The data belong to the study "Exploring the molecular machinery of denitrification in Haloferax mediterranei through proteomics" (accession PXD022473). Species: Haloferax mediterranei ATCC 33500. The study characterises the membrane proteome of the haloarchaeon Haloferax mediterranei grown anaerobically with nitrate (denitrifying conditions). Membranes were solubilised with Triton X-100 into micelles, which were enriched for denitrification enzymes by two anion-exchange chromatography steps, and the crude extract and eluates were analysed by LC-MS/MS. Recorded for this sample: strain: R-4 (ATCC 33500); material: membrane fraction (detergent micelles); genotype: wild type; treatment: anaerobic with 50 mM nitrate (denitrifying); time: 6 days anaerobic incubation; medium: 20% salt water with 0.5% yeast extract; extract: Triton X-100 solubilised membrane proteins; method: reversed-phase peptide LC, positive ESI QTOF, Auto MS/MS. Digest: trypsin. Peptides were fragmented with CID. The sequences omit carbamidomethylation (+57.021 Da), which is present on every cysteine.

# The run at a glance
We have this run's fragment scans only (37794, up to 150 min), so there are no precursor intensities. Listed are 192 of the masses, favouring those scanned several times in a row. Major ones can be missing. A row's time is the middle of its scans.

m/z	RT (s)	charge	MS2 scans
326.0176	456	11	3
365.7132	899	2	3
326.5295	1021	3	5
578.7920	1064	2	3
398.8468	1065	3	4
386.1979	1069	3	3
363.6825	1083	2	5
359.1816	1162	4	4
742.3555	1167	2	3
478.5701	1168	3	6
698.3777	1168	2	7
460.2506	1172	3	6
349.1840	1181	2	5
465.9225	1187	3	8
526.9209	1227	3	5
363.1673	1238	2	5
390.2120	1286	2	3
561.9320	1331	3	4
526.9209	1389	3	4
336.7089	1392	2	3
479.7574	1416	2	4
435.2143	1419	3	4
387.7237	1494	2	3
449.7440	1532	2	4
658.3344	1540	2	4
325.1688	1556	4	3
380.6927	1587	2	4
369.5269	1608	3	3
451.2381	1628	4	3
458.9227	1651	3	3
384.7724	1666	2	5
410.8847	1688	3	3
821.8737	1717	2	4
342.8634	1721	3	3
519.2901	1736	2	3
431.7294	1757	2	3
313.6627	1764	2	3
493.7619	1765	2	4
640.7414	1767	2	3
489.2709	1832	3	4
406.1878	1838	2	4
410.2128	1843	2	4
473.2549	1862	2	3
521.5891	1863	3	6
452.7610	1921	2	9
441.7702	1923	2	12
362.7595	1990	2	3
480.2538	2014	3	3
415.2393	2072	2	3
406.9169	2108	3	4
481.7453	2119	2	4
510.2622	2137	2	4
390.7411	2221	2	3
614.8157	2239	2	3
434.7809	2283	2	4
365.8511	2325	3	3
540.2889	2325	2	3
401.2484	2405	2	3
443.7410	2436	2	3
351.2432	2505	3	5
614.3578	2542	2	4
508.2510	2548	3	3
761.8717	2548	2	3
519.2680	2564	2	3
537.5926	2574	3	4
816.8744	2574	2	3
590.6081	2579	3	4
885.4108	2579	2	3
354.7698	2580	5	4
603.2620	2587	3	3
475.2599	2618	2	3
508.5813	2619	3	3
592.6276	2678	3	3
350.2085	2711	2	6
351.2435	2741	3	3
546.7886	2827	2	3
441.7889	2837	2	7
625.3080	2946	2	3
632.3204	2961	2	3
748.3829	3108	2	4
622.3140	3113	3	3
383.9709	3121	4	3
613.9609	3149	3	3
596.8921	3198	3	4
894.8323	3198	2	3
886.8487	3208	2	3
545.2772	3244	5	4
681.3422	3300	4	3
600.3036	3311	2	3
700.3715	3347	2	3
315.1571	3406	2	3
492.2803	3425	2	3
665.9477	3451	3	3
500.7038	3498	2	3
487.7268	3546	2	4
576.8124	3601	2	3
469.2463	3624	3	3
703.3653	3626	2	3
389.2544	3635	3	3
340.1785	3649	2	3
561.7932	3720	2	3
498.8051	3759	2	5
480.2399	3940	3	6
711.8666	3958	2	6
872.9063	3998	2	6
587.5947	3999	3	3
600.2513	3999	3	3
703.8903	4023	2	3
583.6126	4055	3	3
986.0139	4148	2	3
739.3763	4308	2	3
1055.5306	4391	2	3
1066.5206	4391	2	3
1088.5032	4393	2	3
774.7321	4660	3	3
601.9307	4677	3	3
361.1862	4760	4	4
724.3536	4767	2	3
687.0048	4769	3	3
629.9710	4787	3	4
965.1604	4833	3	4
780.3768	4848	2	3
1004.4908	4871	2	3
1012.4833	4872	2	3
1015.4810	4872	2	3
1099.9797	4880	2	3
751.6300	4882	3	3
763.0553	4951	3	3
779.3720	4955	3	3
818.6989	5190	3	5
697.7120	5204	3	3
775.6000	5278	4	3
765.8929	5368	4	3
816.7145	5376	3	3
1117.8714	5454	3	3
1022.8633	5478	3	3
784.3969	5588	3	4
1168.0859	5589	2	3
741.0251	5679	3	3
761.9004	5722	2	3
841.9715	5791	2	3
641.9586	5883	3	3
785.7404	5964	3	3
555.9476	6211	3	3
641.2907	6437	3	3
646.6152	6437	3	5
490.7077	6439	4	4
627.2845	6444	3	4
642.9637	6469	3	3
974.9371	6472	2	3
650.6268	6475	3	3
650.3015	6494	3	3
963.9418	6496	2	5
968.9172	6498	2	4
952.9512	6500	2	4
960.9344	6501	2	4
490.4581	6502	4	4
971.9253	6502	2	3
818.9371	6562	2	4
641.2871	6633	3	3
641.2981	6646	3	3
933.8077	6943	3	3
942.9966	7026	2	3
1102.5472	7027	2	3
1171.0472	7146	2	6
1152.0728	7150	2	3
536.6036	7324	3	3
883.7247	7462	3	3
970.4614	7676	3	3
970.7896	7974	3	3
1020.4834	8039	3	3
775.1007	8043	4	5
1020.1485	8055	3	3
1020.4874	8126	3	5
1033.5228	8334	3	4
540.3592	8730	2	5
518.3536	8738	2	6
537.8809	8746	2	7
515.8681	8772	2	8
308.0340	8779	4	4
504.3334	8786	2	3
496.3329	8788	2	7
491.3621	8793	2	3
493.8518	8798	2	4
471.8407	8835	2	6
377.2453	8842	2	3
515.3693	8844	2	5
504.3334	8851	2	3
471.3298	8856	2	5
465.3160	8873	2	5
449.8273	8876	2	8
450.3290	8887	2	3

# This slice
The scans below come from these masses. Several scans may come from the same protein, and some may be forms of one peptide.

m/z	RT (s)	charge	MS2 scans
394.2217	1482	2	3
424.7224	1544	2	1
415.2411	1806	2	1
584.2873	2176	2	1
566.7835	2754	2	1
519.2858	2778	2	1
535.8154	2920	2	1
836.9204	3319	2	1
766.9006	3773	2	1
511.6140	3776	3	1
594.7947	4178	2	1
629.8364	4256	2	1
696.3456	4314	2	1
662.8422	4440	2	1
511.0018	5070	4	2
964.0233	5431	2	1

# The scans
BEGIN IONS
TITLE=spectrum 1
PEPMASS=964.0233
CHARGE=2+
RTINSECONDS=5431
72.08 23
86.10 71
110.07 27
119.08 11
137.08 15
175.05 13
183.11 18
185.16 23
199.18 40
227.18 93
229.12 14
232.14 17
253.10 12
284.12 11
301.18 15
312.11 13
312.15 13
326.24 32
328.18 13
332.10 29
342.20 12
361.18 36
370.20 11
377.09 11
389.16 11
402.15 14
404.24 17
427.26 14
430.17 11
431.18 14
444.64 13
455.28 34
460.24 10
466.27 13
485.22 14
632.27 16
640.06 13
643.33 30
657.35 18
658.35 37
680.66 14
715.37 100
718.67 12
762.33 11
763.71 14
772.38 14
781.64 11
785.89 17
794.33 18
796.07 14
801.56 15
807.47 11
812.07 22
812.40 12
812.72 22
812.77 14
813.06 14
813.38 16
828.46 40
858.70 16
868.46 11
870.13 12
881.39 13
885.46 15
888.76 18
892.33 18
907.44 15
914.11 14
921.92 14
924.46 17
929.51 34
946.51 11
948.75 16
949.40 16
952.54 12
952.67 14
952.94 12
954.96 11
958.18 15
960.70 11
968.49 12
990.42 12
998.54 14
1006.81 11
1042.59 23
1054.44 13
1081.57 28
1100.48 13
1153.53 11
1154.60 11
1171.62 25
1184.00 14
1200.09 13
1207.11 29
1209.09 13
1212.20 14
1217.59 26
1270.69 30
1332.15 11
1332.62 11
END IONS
ID: ILSEDVVELTLGPTVEGR (prob. 99%)
Protein: Uncharacterized protein (HFX_0375, I3R1K1)
Identified fragments:
imm V: 72.08
imm L/I: 86.10
a2: 199.18
b2: 227.18
y2: 232.14
internal VVE: 328.18
internal VEL: 342.20
y3: 361.18
internal SEDV: 431.18
b6: 657.35
y6: 658.35
y7: 715.37
y8: 828.46
b8: 885.46
y9: 929.51
b9: 998.54
y10: 1042.59
b10-H2O: 1081.57
y11-NH3: 1154.60
y11: 1171.62
y12: 1270.69

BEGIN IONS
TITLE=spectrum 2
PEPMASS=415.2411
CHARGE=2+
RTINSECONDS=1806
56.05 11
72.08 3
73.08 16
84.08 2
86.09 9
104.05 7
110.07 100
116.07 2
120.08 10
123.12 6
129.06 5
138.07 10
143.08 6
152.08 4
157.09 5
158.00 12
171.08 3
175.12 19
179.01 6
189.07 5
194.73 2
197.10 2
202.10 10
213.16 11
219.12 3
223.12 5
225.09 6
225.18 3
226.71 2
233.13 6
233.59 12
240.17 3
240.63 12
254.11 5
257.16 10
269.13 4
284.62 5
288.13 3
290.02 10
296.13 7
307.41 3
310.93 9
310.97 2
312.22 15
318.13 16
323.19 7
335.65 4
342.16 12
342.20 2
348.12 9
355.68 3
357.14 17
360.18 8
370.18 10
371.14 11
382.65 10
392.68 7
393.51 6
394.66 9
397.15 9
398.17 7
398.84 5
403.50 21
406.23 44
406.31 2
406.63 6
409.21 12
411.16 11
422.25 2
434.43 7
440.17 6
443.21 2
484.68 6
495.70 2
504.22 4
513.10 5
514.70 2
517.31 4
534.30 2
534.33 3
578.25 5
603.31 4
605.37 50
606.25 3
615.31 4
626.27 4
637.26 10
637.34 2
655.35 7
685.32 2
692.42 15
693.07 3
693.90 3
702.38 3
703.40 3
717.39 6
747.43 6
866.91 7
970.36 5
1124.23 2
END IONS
ID: HSAFLVR (prob. 95%)
Protein: EthD family reductase (HFX_6035, I3RAA2)
Identified fragments:
imm L/I: 86.09
imm H: 110.07
imm F: 120.08
y1: 175.12
b2: 225.09
y2-NH3: 257.16
precursor-H2O 2+: 406.23
b4: 443.21
y4-NH3: 517.31
y5: 605.37
b6-H2O: 637.34
b6: 655.35
y6: 692.42

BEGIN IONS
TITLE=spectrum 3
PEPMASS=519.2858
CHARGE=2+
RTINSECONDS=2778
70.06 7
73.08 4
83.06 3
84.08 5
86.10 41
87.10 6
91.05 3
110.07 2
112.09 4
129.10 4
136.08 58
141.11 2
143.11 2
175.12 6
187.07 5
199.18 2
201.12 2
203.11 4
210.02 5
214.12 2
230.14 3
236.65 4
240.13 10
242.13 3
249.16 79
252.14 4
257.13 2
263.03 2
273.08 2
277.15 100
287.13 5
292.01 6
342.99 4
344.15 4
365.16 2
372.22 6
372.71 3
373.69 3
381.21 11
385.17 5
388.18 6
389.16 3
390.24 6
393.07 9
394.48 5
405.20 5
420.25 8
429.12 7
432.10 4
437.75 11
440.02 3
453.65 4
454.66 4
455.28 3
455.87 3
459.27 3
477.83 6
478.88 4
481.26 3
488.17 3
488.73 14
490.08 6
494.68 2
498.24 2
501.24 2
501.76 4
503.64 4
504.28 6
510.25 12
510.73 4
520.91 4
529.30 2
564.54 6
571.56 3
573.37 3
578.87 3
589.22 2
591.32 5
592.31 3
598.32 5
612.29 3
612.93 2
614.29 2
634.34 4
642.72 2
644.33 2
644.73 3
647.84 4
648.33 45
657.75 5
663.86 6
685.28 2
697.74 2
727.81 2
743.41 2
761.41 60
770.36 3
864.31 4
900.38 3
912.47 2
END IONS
ID: YLLGSVTER (prob. 70%); else YLIGSVTER (prob. 30%)
Protein: Universal stress protein (uspA, I3R4U2)
Identified fragments for the leading candidate:
imm L/I: 86.10
imm L/I isotope: 87.10
imm R-NH3: 112.09
imm Y: 136.08
y1: 175.12
internal VT: 201.12
a2: 249.16
b2: 277.15
y2-NH3: 287.13
b3-H2O: 372.22
y7-NH3 2+: 372.71
y7 2+: 381.21
y3-NH3: 388.18
b3: 390.24
y8 2+: 437.75
y4: 504.28
y5: 591.32
y6: 648.33
y7-H2O: 743.41
y7: 761.41

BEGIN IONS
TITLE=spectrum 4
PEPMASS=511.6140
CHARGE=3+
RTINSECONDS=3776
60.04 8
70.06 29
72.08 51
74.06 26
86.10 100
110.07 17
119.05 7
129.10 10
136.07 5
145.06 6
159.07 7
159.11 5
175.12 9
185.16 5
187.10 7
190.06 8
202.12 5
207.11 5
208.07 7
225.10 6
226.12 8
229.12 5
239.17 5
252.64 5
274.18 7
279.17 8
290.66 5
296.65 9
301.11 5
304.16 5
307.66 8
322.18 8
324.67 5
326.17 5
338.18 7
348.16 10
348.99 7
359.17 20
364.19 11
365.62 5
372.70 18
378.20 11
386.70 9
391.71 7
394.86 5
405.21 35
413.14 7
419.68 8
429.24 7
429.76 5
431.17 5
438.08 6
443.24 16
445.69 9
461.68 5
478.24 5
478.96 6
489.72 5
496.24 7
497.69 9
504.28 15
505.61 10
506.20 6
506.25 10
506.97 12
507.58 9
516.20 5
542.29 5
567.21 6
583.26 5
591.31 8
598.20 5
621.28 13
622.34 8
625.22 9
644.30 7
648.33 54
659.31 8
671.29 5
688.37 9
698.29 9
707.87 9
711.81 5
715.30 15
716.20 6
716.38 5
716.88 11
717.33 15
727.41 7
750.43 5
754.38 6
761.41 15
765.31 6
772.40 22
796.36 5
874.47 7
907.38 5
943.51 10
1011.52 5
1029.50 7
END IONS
ID: TGLSHYLLGSVTER (prob. 90%)
Protein: Universal stress protein (uspA, I3R4U2)
Identified fragments:
imm S: 60.04
imm V: 72.08
a1: 74.06
imm L/I: 86.10
imm H: 110.07
imm Y: 136.07
y1: 175.12
internal SH: 225.10
y4 2+: 252.64
y2: 304.16
y6 2+: 324.67
internal LSH: 338.18
y7-NH3 2+: 372.70
b7 2+: 386.70
y3: 405.21
y8-NH3 2+: 429.24
b8 2+: 443.24
b5-H2O: 478.24
b5: 496.24
y4: 504.28
precursor-H2O 3+: 505.61
y5: 591.31
y6: 648.33
b6: 659.31
y13-NH3 2+: 707.87
y13 2+: 716.38
b7-H2O: 754.38
y7: 761.41
b7: 772.40
b10-H2O: 1011.52

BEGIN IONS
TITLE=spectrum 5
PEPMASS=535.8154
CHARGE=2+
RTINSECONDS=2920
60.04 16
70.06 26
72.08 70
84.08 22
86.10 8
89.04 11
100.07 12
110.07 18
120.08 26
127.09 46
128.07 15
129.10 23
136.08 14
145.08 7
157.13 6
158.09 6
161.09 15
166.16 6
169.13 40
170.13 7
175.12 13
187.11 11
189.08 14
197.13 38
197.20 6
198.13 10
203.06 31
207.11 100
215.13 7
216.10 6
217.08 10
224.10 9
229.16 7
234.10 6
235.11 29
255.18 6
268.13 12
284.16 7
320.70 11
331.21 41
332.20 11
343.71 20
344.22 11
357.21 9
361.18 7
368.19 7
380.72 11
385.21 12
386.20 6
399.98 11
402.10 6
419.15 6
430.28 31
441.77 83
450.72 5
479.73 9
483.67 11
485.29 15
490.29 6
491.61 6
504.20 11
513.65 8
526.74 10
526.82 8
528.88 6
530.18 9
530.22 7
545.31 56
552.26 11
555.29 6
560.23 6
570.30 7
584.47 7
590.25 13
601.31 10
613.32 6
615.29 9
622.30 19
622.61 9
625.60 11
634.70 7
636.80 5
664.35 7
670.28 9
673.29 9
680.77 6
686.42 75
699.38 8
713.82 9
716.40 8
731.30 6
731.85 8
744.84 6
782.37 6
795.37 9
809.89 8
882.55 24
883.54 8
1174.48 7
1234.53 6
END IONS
ID: TSPVPVLTTR (prob. 98%)
Protein: Universal stress protein (uspA, I3R4U2)
Identified fragments:
imm P: 70.06
imm V: 72.08
imm L/I: 86.10
a2: 161.09
y1: 175.12
b2: 189.08
b3-H2O: 268.13
y6 2+: 343.71
b4: 385.21
y8 2+: 441.77
y9 2+: 485.29
y4: 490.29
y6: 686.42
y8: 882.55

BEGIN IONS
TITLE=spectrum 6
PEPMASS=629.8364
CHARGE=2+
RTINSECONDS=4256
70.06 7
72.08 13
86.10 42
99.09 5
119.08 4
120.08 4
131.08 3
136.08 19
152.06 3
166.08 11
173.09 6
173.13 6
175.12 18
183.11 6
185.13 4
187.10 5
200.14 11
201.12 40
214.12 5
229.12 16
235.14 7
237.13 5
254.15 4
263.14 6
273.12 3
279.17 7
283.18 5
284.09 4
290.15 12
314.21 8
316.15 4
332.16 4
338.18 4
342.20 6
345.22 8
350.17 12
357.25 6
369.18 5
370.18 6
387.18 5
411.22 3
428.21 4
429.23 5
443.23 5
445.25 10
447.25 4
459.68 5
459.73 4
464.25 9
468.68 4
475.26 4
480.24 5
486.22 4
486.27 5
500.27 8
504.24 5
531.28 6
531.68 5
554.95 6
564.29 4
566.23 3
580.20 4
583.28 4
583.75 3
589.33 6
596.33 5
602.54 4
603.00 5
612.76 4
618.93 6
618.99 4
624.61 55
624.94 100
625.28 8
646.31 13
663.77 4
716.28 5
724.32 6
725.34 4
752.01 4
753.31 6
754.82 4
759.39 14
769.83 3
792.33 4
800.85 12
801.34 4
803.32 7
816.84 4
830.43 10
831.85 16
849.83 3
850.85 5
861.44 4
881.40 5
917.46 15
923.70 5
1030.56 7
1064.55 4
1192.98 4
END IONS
ID: LDLSALDADGIR (prob. 99%)
Protein: Preprotein translocase subunit TatC (tatC2, I3R115)
Identified fragments:
imm L/I: 86.10
y1: 175.12
a2: 201.12
b2: 229.12
a3: 314.21
internal DLS: 316.15
b3: 342.20
b4-H2O: 411.22
b4: 429.23
y4-NH3: 443.23
b5: 500.27
y5: 531.28
y11-H2O 2+: 564.29
y6: 646.31
y7: 759.39
y8: 830.43
y9: 917.46
y10: 1030.56

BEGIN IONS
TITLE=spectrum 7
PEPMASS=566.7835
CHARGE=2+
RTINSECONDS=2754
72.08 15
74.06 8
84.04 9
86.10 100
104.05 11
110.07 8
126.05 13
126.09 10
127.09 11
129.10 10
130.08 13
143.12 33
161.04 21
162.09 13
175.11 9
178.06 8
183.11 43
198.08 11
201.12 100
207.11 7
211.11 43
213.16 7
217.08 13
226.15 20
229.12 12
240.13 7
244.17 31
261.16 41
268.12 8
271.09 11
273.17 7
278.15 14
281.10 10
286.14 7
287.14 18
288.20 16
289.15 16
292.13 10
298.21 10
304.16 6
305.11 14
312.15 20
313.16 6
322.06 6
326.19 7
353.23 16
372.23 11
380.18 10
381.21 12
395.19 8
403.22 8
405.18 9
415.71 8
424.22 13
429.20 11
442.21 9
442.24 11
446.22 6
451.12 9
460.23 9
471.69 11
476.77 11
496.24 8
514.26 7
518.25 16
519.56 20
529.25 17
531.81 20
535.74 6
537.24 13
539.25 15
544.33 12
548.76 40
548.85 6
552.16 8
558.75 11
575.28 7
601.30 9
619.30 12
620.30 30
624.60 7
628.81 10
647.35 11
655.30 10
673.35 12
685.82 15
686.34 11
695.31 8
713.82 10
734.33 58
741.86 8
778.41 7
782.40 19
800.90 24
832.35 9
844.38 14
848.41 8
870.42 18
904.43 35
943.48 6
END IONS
ID: EVGLDTDDLR (prob. 99%)
Protein: Uncharacterized protein (HFX_0375, I3R1K1)
Identified fragments:
imm V: 72.08
imm L/I: 86.10
a2: 201.12
b2-H2O: 211.11
b2: 229.12
b3-H2O: 268.12
b3: 286.14
y2: 288.20
b4-H2O: 381.21
y3: 403.22
y7-NH3 2+: 415.71
y7 2+: 424.22
b5-H2O: 496.24
b5: 514.26
y4: 518.25
y5-H2O: 601.30
y5: 619.30
y6: 734.33
y8: 904.43

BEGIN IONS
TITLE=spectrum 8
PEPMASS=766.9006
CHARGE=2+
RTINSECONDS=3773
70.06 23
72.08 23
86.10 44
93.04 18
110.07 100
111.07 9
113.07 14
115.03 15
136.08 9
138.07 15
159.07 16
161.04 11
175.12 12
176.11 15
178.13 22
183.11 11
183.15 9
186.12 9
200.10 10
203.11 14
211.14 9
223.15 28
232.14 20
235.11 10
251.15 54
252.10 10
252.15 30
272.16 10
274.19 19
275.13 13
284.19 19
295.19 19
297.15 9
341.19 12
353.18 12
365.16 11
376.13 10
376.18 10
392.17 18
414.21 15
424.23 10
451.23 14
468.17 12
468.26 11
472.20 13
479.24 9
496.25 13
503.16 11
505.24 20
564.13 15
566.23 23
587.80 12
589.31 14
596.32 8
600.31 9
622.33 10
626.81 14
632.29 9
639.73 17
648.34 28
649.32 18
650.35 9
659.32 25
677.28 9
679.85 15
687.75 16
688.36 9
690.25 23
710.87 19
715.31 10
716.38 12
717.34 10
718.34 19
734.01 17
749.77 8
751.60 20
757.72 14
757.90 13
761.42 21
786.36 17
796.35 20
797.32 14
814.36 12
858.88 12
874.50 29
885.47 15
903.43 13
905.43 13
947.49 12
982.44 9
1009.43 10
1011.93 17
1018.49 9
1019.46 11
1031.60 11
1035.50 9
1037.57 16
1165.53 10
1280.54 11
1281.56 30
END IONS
The same neutral mass as scan 4, at another charge and at about the same time. The peaks in common include that scan's b5, b6, y1, y6, y7 and y13 2+.
ID: TGLSHYLLGSVTER (prob. 90%)
Protein: Universal stress protein (uspA, I3R4U2)
Identified fragments:
imm V: 72.08
imm L/I: 86.10
imm H: 110.07
imm Y: 136.08
b2: 159.07
y1: 175.12
b3: 272.16
b4-H2O: 341.19
internal HYL: 414.21
b5: 496.25
y11-H2O 2+: 622.33
y6: 648.34
b6: 659.32
b13 2+: 679.85
y13 2+: 716.38
precursor-H2O 2+: 757.90
y7: 761.42
y8: 874.50
b8: 885.47
y9: 1037.57

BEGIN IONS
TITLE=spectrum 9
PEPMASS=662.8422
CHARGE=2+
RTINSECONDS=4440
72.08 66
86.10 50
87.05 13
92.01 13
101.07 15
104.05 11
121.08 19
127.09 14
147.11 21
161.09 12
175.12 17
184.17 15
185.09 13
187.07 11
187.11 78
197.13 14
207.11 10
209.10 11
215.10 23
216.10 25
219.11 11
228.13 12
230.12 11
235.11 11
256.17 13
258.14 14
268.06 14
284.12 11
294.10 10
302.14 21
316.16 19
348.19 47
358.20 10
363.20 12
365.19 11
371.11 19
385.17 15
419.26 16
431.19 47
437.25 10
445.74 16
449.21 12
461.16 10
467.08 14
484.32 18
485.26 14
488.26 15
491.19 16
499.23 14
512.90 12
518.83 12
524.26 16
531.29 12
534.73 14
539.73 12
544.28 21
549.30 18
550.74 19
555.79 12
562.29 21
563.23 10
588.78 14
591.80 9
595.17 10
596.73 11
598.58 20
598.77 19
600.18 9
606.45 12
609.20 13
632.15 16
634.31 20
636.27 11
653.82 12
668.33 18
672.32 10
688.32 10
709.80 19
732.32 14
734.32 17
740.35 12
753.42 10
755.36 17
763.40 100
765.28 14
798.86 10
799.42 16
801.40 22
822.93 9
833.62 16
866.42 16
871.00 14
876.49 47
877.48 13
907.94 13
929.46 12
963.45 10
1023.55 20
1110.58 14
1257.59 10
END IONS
ID: DVSFIVDSVTSR (prob. 99%)
Protein: Preprotein translocase subunit TatC (tatC2, I3R115)
Identified fragments:
imm V: 72.08
imm L/I: 86.10
y1: 175.12
a2: 187.11
b2: 215.10
b3-H2O: 284.12
b3: 302.14
y3: 363.20
b4-H2O: 431.19
b4: 449.21
y5-H2O: 531.29
b5-H2O: 544.28
y5: 549.30
y10 2+: 555.79
b5: 562.29
precursor-H2O 2+: 653.82
y7: 763.40
y8: 876.49
y9: 1023.55
y10: 1110.58

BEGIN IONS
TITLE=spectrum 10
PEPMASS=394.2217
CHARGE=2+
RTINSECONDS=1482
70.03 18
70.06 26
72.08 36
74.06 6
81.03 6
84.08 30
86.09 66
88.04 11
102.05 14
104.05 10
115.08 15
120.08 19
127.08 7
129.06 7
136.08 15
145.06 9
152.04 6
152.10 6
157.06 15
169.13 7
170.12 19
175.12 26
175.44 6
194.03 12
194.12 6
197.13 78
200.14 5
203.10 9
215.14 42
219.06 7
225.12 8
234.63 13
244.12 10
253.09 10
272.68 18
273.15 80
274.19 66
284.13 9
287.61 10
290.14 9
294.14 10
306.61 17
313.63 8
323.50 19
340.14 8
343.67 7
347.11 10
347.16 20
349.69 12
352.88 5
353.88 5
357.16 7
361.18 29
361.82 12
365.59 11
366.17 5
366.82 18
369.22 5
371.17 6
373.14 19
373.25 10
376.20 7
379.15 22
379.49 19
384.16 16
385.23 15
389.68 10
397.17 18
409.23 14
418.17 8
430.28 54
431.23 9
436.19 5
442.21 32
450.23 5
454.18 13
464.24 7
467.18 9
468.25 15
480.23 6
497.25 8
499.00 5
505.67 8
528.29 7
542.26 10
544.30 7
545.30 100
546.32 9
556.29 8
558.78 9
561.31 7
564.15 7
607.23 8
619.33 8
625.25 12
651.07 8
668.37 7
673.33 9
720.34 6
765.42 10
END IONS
ID: EIDGVVR (prob. 95%)
Protein: EthD family reductase (HFX_6035, I3RAA2)
Identified fragments:
imm V: 72.08
imm L/I: 86.09
imm D: 88.04
a1: 102.05
y1: 175.12
a2: 215.14
b2-H2O: 225.12
y5 2+: 273.15
y2: 274.19
b3-H2O: 340.14
y3: 373.25
b4-H2O: 397.17
y4: 430.28
y5: 545.30

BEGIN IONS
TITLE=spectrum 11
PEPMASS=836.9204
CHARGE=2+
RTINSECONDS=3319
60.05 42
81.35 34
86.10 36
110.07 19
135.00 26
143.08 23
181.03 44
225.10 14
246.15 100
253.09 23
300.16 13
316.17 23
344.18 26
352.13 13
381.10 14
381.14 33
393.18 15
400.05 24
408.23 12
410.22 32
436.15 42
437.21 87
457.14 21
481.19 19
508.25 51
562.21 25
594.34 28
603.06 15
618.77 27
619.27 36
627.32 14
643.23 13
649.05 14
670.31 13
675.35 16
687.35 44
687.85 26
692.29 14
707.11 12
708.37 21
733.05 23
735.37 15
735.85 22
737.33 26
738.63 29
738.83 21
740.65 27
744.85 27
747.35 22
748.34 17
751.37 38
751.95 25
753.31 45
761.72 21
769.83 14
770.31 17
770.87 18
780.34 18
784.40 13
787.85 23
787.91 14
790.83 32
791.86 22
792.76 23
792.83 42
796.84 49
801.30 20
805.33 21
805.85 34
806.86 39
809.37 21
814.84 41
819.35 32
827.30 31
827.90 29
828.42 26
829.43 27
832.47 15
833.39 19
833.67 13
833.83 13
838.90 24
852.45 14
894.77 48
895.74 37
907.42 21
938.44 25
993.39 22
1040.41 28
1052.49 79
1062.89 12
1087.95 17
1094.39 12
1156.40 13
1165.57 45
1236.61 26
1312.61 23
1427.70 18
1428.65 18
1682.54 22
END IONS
ID: AIDHALNLAETYDAR (prob. 99%)
Protein: Universal stress protein (uspA, I3R4U2)
Identified fragments:
imm L/I: 86.10
imm H: 110.07
y2: 246.15
b3: 300.16
b4: 437.21
b5: 508.25
y12 2+: 687.35
b7: 735.37
y13-H2O 2+: 735.85
y13 2+: 744.85
precursor-H2O 2+: 827.90
precursor-NH3 2+: 828.42
y8: 938.44
y9: 1052.49
y10: 1165.57
y11: 1236.61
b13: 1427.70

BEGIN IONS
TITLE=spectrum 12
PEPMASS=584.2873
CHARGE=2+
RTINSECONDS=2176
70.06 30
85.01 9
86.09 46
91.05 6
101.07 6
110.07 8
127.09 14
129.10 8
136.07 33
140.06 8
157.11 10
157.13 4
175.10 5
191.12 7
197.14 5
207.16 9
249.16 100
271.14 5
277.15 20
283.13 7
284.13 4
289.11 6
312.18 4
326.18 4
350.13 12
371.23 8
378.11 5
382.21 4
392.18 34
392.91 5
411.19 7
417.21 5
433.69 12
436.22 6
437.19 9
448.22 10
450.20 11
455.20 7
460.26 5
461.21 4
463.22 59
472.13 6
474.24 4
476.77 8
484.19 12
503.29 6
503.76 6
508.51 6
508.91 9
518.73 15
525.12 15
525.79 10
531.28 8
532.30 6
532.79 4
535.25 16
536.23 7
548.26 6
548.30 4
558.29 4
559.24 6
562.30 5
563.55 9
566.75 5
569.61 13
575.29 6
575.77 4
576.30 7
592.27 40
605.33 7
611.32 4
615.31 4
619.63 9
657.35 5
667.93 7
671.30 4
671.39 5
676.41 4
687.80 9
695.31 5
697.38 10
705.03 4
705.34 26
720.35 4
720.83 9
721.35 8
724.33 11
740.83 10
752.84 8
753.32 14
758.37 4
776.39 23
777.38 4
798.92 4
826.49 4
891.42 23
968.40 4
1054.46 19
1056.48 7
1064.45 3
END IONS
ID: LYDALGSEGSR (prob. 99%)
Protein: EthD family reductase (HFX_6035, I3RAA2)
Identified fragments:
imm L/I: 86.09
imm Y: 136.07
y1-H2O: 157.11
a2: 249.16
b2: 277.15
internal YDA: 350.13
b3: 392.18
y4: 448.22
b4: 463.22
y10-H2O 2+: 518.73
y5: 535.25
b5-H2O: 558.29
precursor-H2O 2+: 575.29
precursor-NH3 2+: 575.77
b5: 576.30
y6: 592.27
b6-H2O: 615.31
y7: 705.34
b7: 720.35
y8-H2O: 758.37
y8: 776.39
y9: 891.42
y10: 1054.46

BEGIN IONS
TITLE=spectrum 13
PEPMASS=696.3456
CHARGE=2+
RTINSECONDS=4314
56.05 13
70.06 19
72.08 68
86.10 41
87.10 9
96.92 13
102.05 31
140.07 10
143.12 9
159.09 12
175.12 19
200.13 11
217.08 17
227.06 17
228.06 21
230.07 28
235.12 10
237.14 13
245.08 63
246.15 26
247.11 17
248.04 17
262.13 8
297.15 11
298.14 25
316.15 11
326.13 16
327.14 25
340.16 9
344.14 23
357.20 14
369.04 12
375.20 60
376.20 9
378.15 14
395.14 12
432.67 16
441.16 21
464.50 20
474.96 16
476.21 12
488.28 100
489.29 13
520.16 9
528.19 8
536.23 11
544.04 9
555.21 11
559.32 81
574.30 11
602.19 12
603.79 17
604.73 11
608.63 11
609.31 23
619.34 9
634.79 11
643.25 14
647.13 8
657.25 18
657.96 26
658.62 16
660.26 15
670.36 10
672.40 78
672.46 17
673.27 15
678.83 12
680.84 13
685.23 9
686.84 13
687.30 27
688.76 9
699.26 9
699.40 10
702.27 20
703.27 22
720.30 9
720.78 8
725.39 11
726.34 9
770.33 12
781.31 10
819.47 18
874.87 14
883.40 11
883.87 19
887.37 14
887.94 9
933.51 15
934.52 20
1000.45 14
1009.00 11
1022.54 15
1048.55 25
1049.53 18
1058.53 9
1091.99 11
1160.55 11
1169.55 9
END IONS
ID: EDVDNFLAIEAR (prob. 99%)
Protein: EthD family reductase (HFX_6035, I3RAA2)
Identified fragments:
imm V: 72.08
imm L/I: 86.10
a1: 102.05
y1: 175.12
a2: 217.08
b2-H2O: 227.06
b2: 245.08
y2: 246.15
a3: 316.15
b3-H2O: 326.13
b3: 344.14
y3: 375.20
b4-H2O: 441.16
y4: 488.28
b5-H2O: 555.21
y5: 559.32
y10 2+: 574.30
y6: 672.40
b6-H2O: 702.27
b6-NH3: 703.27
b6: 720.30
y7: 819.47
b8-NH3: 887.37
y8: 933.51
b9-NH3: 1000.45
y9: 1048.55

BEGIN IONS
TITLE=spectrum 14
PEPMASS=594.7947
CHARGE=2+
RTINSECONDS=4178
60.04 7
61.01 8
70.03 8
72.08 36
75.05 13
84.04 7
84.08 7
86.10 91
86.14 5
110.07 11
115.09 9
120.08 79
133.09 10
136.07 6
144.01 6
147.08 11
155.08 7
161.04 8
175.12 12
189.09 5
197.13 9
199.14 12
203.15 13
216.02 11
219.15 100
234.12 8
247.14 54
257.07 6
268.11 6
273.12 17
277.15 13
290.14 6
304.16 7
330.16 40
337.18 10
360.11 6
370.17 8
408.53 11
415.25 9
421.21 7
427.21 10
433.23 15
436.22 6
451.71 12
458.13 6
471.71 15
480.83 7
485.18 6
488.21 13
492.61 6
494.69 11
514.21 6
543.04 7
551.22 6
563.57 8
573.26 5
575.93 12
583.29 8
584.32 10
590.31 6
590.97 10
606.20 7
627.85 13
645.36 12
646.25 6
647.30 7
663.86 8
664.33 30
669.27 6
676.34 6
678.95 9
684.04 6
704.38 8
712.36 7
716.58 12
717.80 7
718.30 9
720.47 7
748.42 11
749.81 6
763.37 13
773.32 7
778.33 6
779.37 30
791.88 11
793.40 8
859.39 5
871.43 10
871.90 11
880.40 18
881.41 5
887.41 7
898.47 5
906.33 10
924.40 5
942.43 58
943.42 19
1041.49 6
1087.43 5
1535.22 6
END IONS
ID: FVYDNFLDR (prob. 90%)
Protein: Preprotein translocase subunit TatC (tatC2, I3R115)
Identified fragments:
imm V: 72.08
imm L/I: 86.10
imm F: 120.08
y1: 175.12
a2: 219.15
b2: 247.14
y2-NH3: 273.12
y7 2+: 471.71
y5-NH3: 647.30
y5: 664.33
y6: 779.37
b7-H2O: 881.41
y7-H2O: 924.40
y7: 942.43
y8: 1041.49

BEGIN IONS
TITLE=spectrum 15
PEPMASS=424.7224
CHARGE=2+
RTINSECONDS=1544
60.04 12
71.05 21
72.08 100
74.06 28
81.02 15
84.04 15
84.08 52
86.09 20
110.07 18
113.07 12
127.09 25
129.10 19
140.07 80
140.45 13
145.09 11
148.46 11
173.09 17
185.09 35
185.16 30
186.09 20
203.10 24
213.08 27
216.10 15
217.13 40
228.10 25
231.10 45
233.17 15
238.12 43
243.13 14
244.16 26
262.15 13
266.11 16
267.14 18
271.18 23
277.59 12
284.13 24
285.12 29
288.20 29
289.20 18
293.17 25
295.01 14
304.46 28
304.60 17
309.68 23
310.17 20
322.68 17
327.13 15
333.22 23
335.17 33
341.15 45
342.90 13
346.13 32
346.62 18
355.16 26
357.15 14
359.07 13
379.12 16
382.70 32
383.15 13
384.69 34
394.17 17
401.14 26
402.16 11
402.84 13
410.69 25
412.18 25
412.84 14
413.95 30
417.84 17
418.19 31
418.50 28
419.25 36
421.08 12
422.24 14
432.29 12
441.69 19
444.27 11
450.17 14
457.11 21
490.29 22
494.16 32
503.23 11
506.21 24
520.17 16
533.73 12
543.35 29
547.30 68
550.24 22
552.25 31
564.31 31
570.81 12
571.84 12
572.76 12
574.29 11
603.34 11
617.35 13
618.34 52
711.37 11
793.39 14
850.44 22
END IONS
ID: ETAGAMLR (prob. 99%)
Protein: Preprotein translocase subunit TatC (tatC2, I3R115)
Identified fragments:
imm T: 74.06
imm E-H2O: 84.04
imm L/I: 86.09
a2: 203.10
b2-H2O: 213.08
b2: 231.10
y2-NH3: 271.18
b3-H2O: 284.13
y2: 288.20
y6 2+: 309.68
b4-H2O: 341.15
b5-H2O: 412.18
y3: 419.25
y4: 490.29
y5: 547.30
y6: 618.34

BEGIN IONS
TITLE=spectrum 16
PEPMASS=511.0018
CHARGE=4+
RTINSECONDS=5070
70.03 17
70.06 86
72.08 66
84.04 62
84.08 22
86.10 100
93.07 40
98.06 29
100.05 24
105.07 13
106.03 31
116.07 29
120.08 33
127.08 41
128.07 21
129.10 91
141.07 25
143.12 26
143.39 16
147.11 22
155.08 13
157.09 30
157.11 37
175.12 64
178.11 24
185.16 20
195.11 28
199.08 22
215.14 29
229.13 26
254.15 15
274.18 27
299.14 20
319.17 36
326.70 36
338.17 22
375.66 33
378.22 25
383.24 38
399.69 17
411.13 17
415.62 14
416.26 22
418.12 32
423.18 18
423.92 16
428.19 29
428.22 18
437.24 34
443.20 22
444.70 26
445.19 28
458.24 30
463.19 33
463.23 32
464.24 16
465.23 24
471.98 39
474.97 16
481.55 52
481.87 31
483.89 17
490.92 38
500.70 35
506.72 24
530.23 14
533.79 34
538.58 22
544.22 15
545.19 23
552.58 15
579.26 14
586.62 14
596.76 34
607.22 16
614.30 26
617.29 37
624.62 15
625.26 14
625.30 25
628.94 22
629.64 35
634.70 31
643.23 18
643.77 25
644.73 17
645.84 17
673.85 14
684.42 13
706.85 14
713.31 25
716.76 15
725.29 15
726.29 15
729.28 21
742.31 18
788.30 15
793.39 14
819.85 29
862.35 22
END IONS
ID: no confident match

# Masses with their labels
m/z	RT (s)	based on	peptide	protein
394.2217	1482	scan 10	EIDGVVR	EthD family reductase (I3RAA2)
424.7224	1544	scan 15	ETAGAMLR	tatC2
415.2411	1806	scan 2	HSAFLVR	EthD family reductase (I3RAA2)
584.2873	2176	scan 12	LYDALGSEGSR	EthD family reductase (I3RAA2)
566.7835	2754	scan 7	EVGLDTDDLR	Uncharacterized protein (I3R1K1)
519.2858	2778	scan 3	YLLGSVTER (I or L uncertain)	uspA
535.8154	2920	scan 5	TSPVPVLTTR	uspA
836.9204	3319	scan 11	AIDHALNLAETYDAR	uspA
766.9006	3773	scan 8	TGLSHYLLGSVTER	uspA
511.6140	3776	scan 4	TGLSHYLLGSVTER	uspA
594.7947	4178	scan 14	FVYDNFLDR	tatC2
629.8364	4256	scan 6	LDLSALDADGIR	tatC2
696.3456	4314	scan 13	EDVDNFLAIEAR	EthD family reductase (I3RAA2)
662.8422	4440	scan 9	DVSFIVDSVTSR	tatC2
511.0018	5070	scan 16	unlabelled	-
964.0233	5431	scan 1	ILSEDVVELTLGPTVEGR	Uncharacterized protein (I3R1K1)

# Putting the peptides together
- Scans 1 and 7: 2 peptides of Uncharacterized protein (HFX_0375, I3R1K1). These scans cover residues 13-22 and 97-114 of its 124 residues.
- Scans 2, 10, 12 and 13: 4 peptides of EthD family reductase (HFX_6035, I3RAA2). These scans cover residues 126-132, 155-161, 189-199 and 213-224 of its 244 residues.
- Scans 3, 4, 5, 8 and 11: 4 peptides of Universal stress protein (uspA, I3R4U2). These scans cover residues 18-32, 113-126 and 130-139 of its 162 residues.
- Scans 6, 9, 14 and 15: 4 peptides of Preprotein translocase subunit TatC (tatC2, I3R115). These scans cover residues 18-25, 365-376, 465-476 and 502-510 of its 717 residues.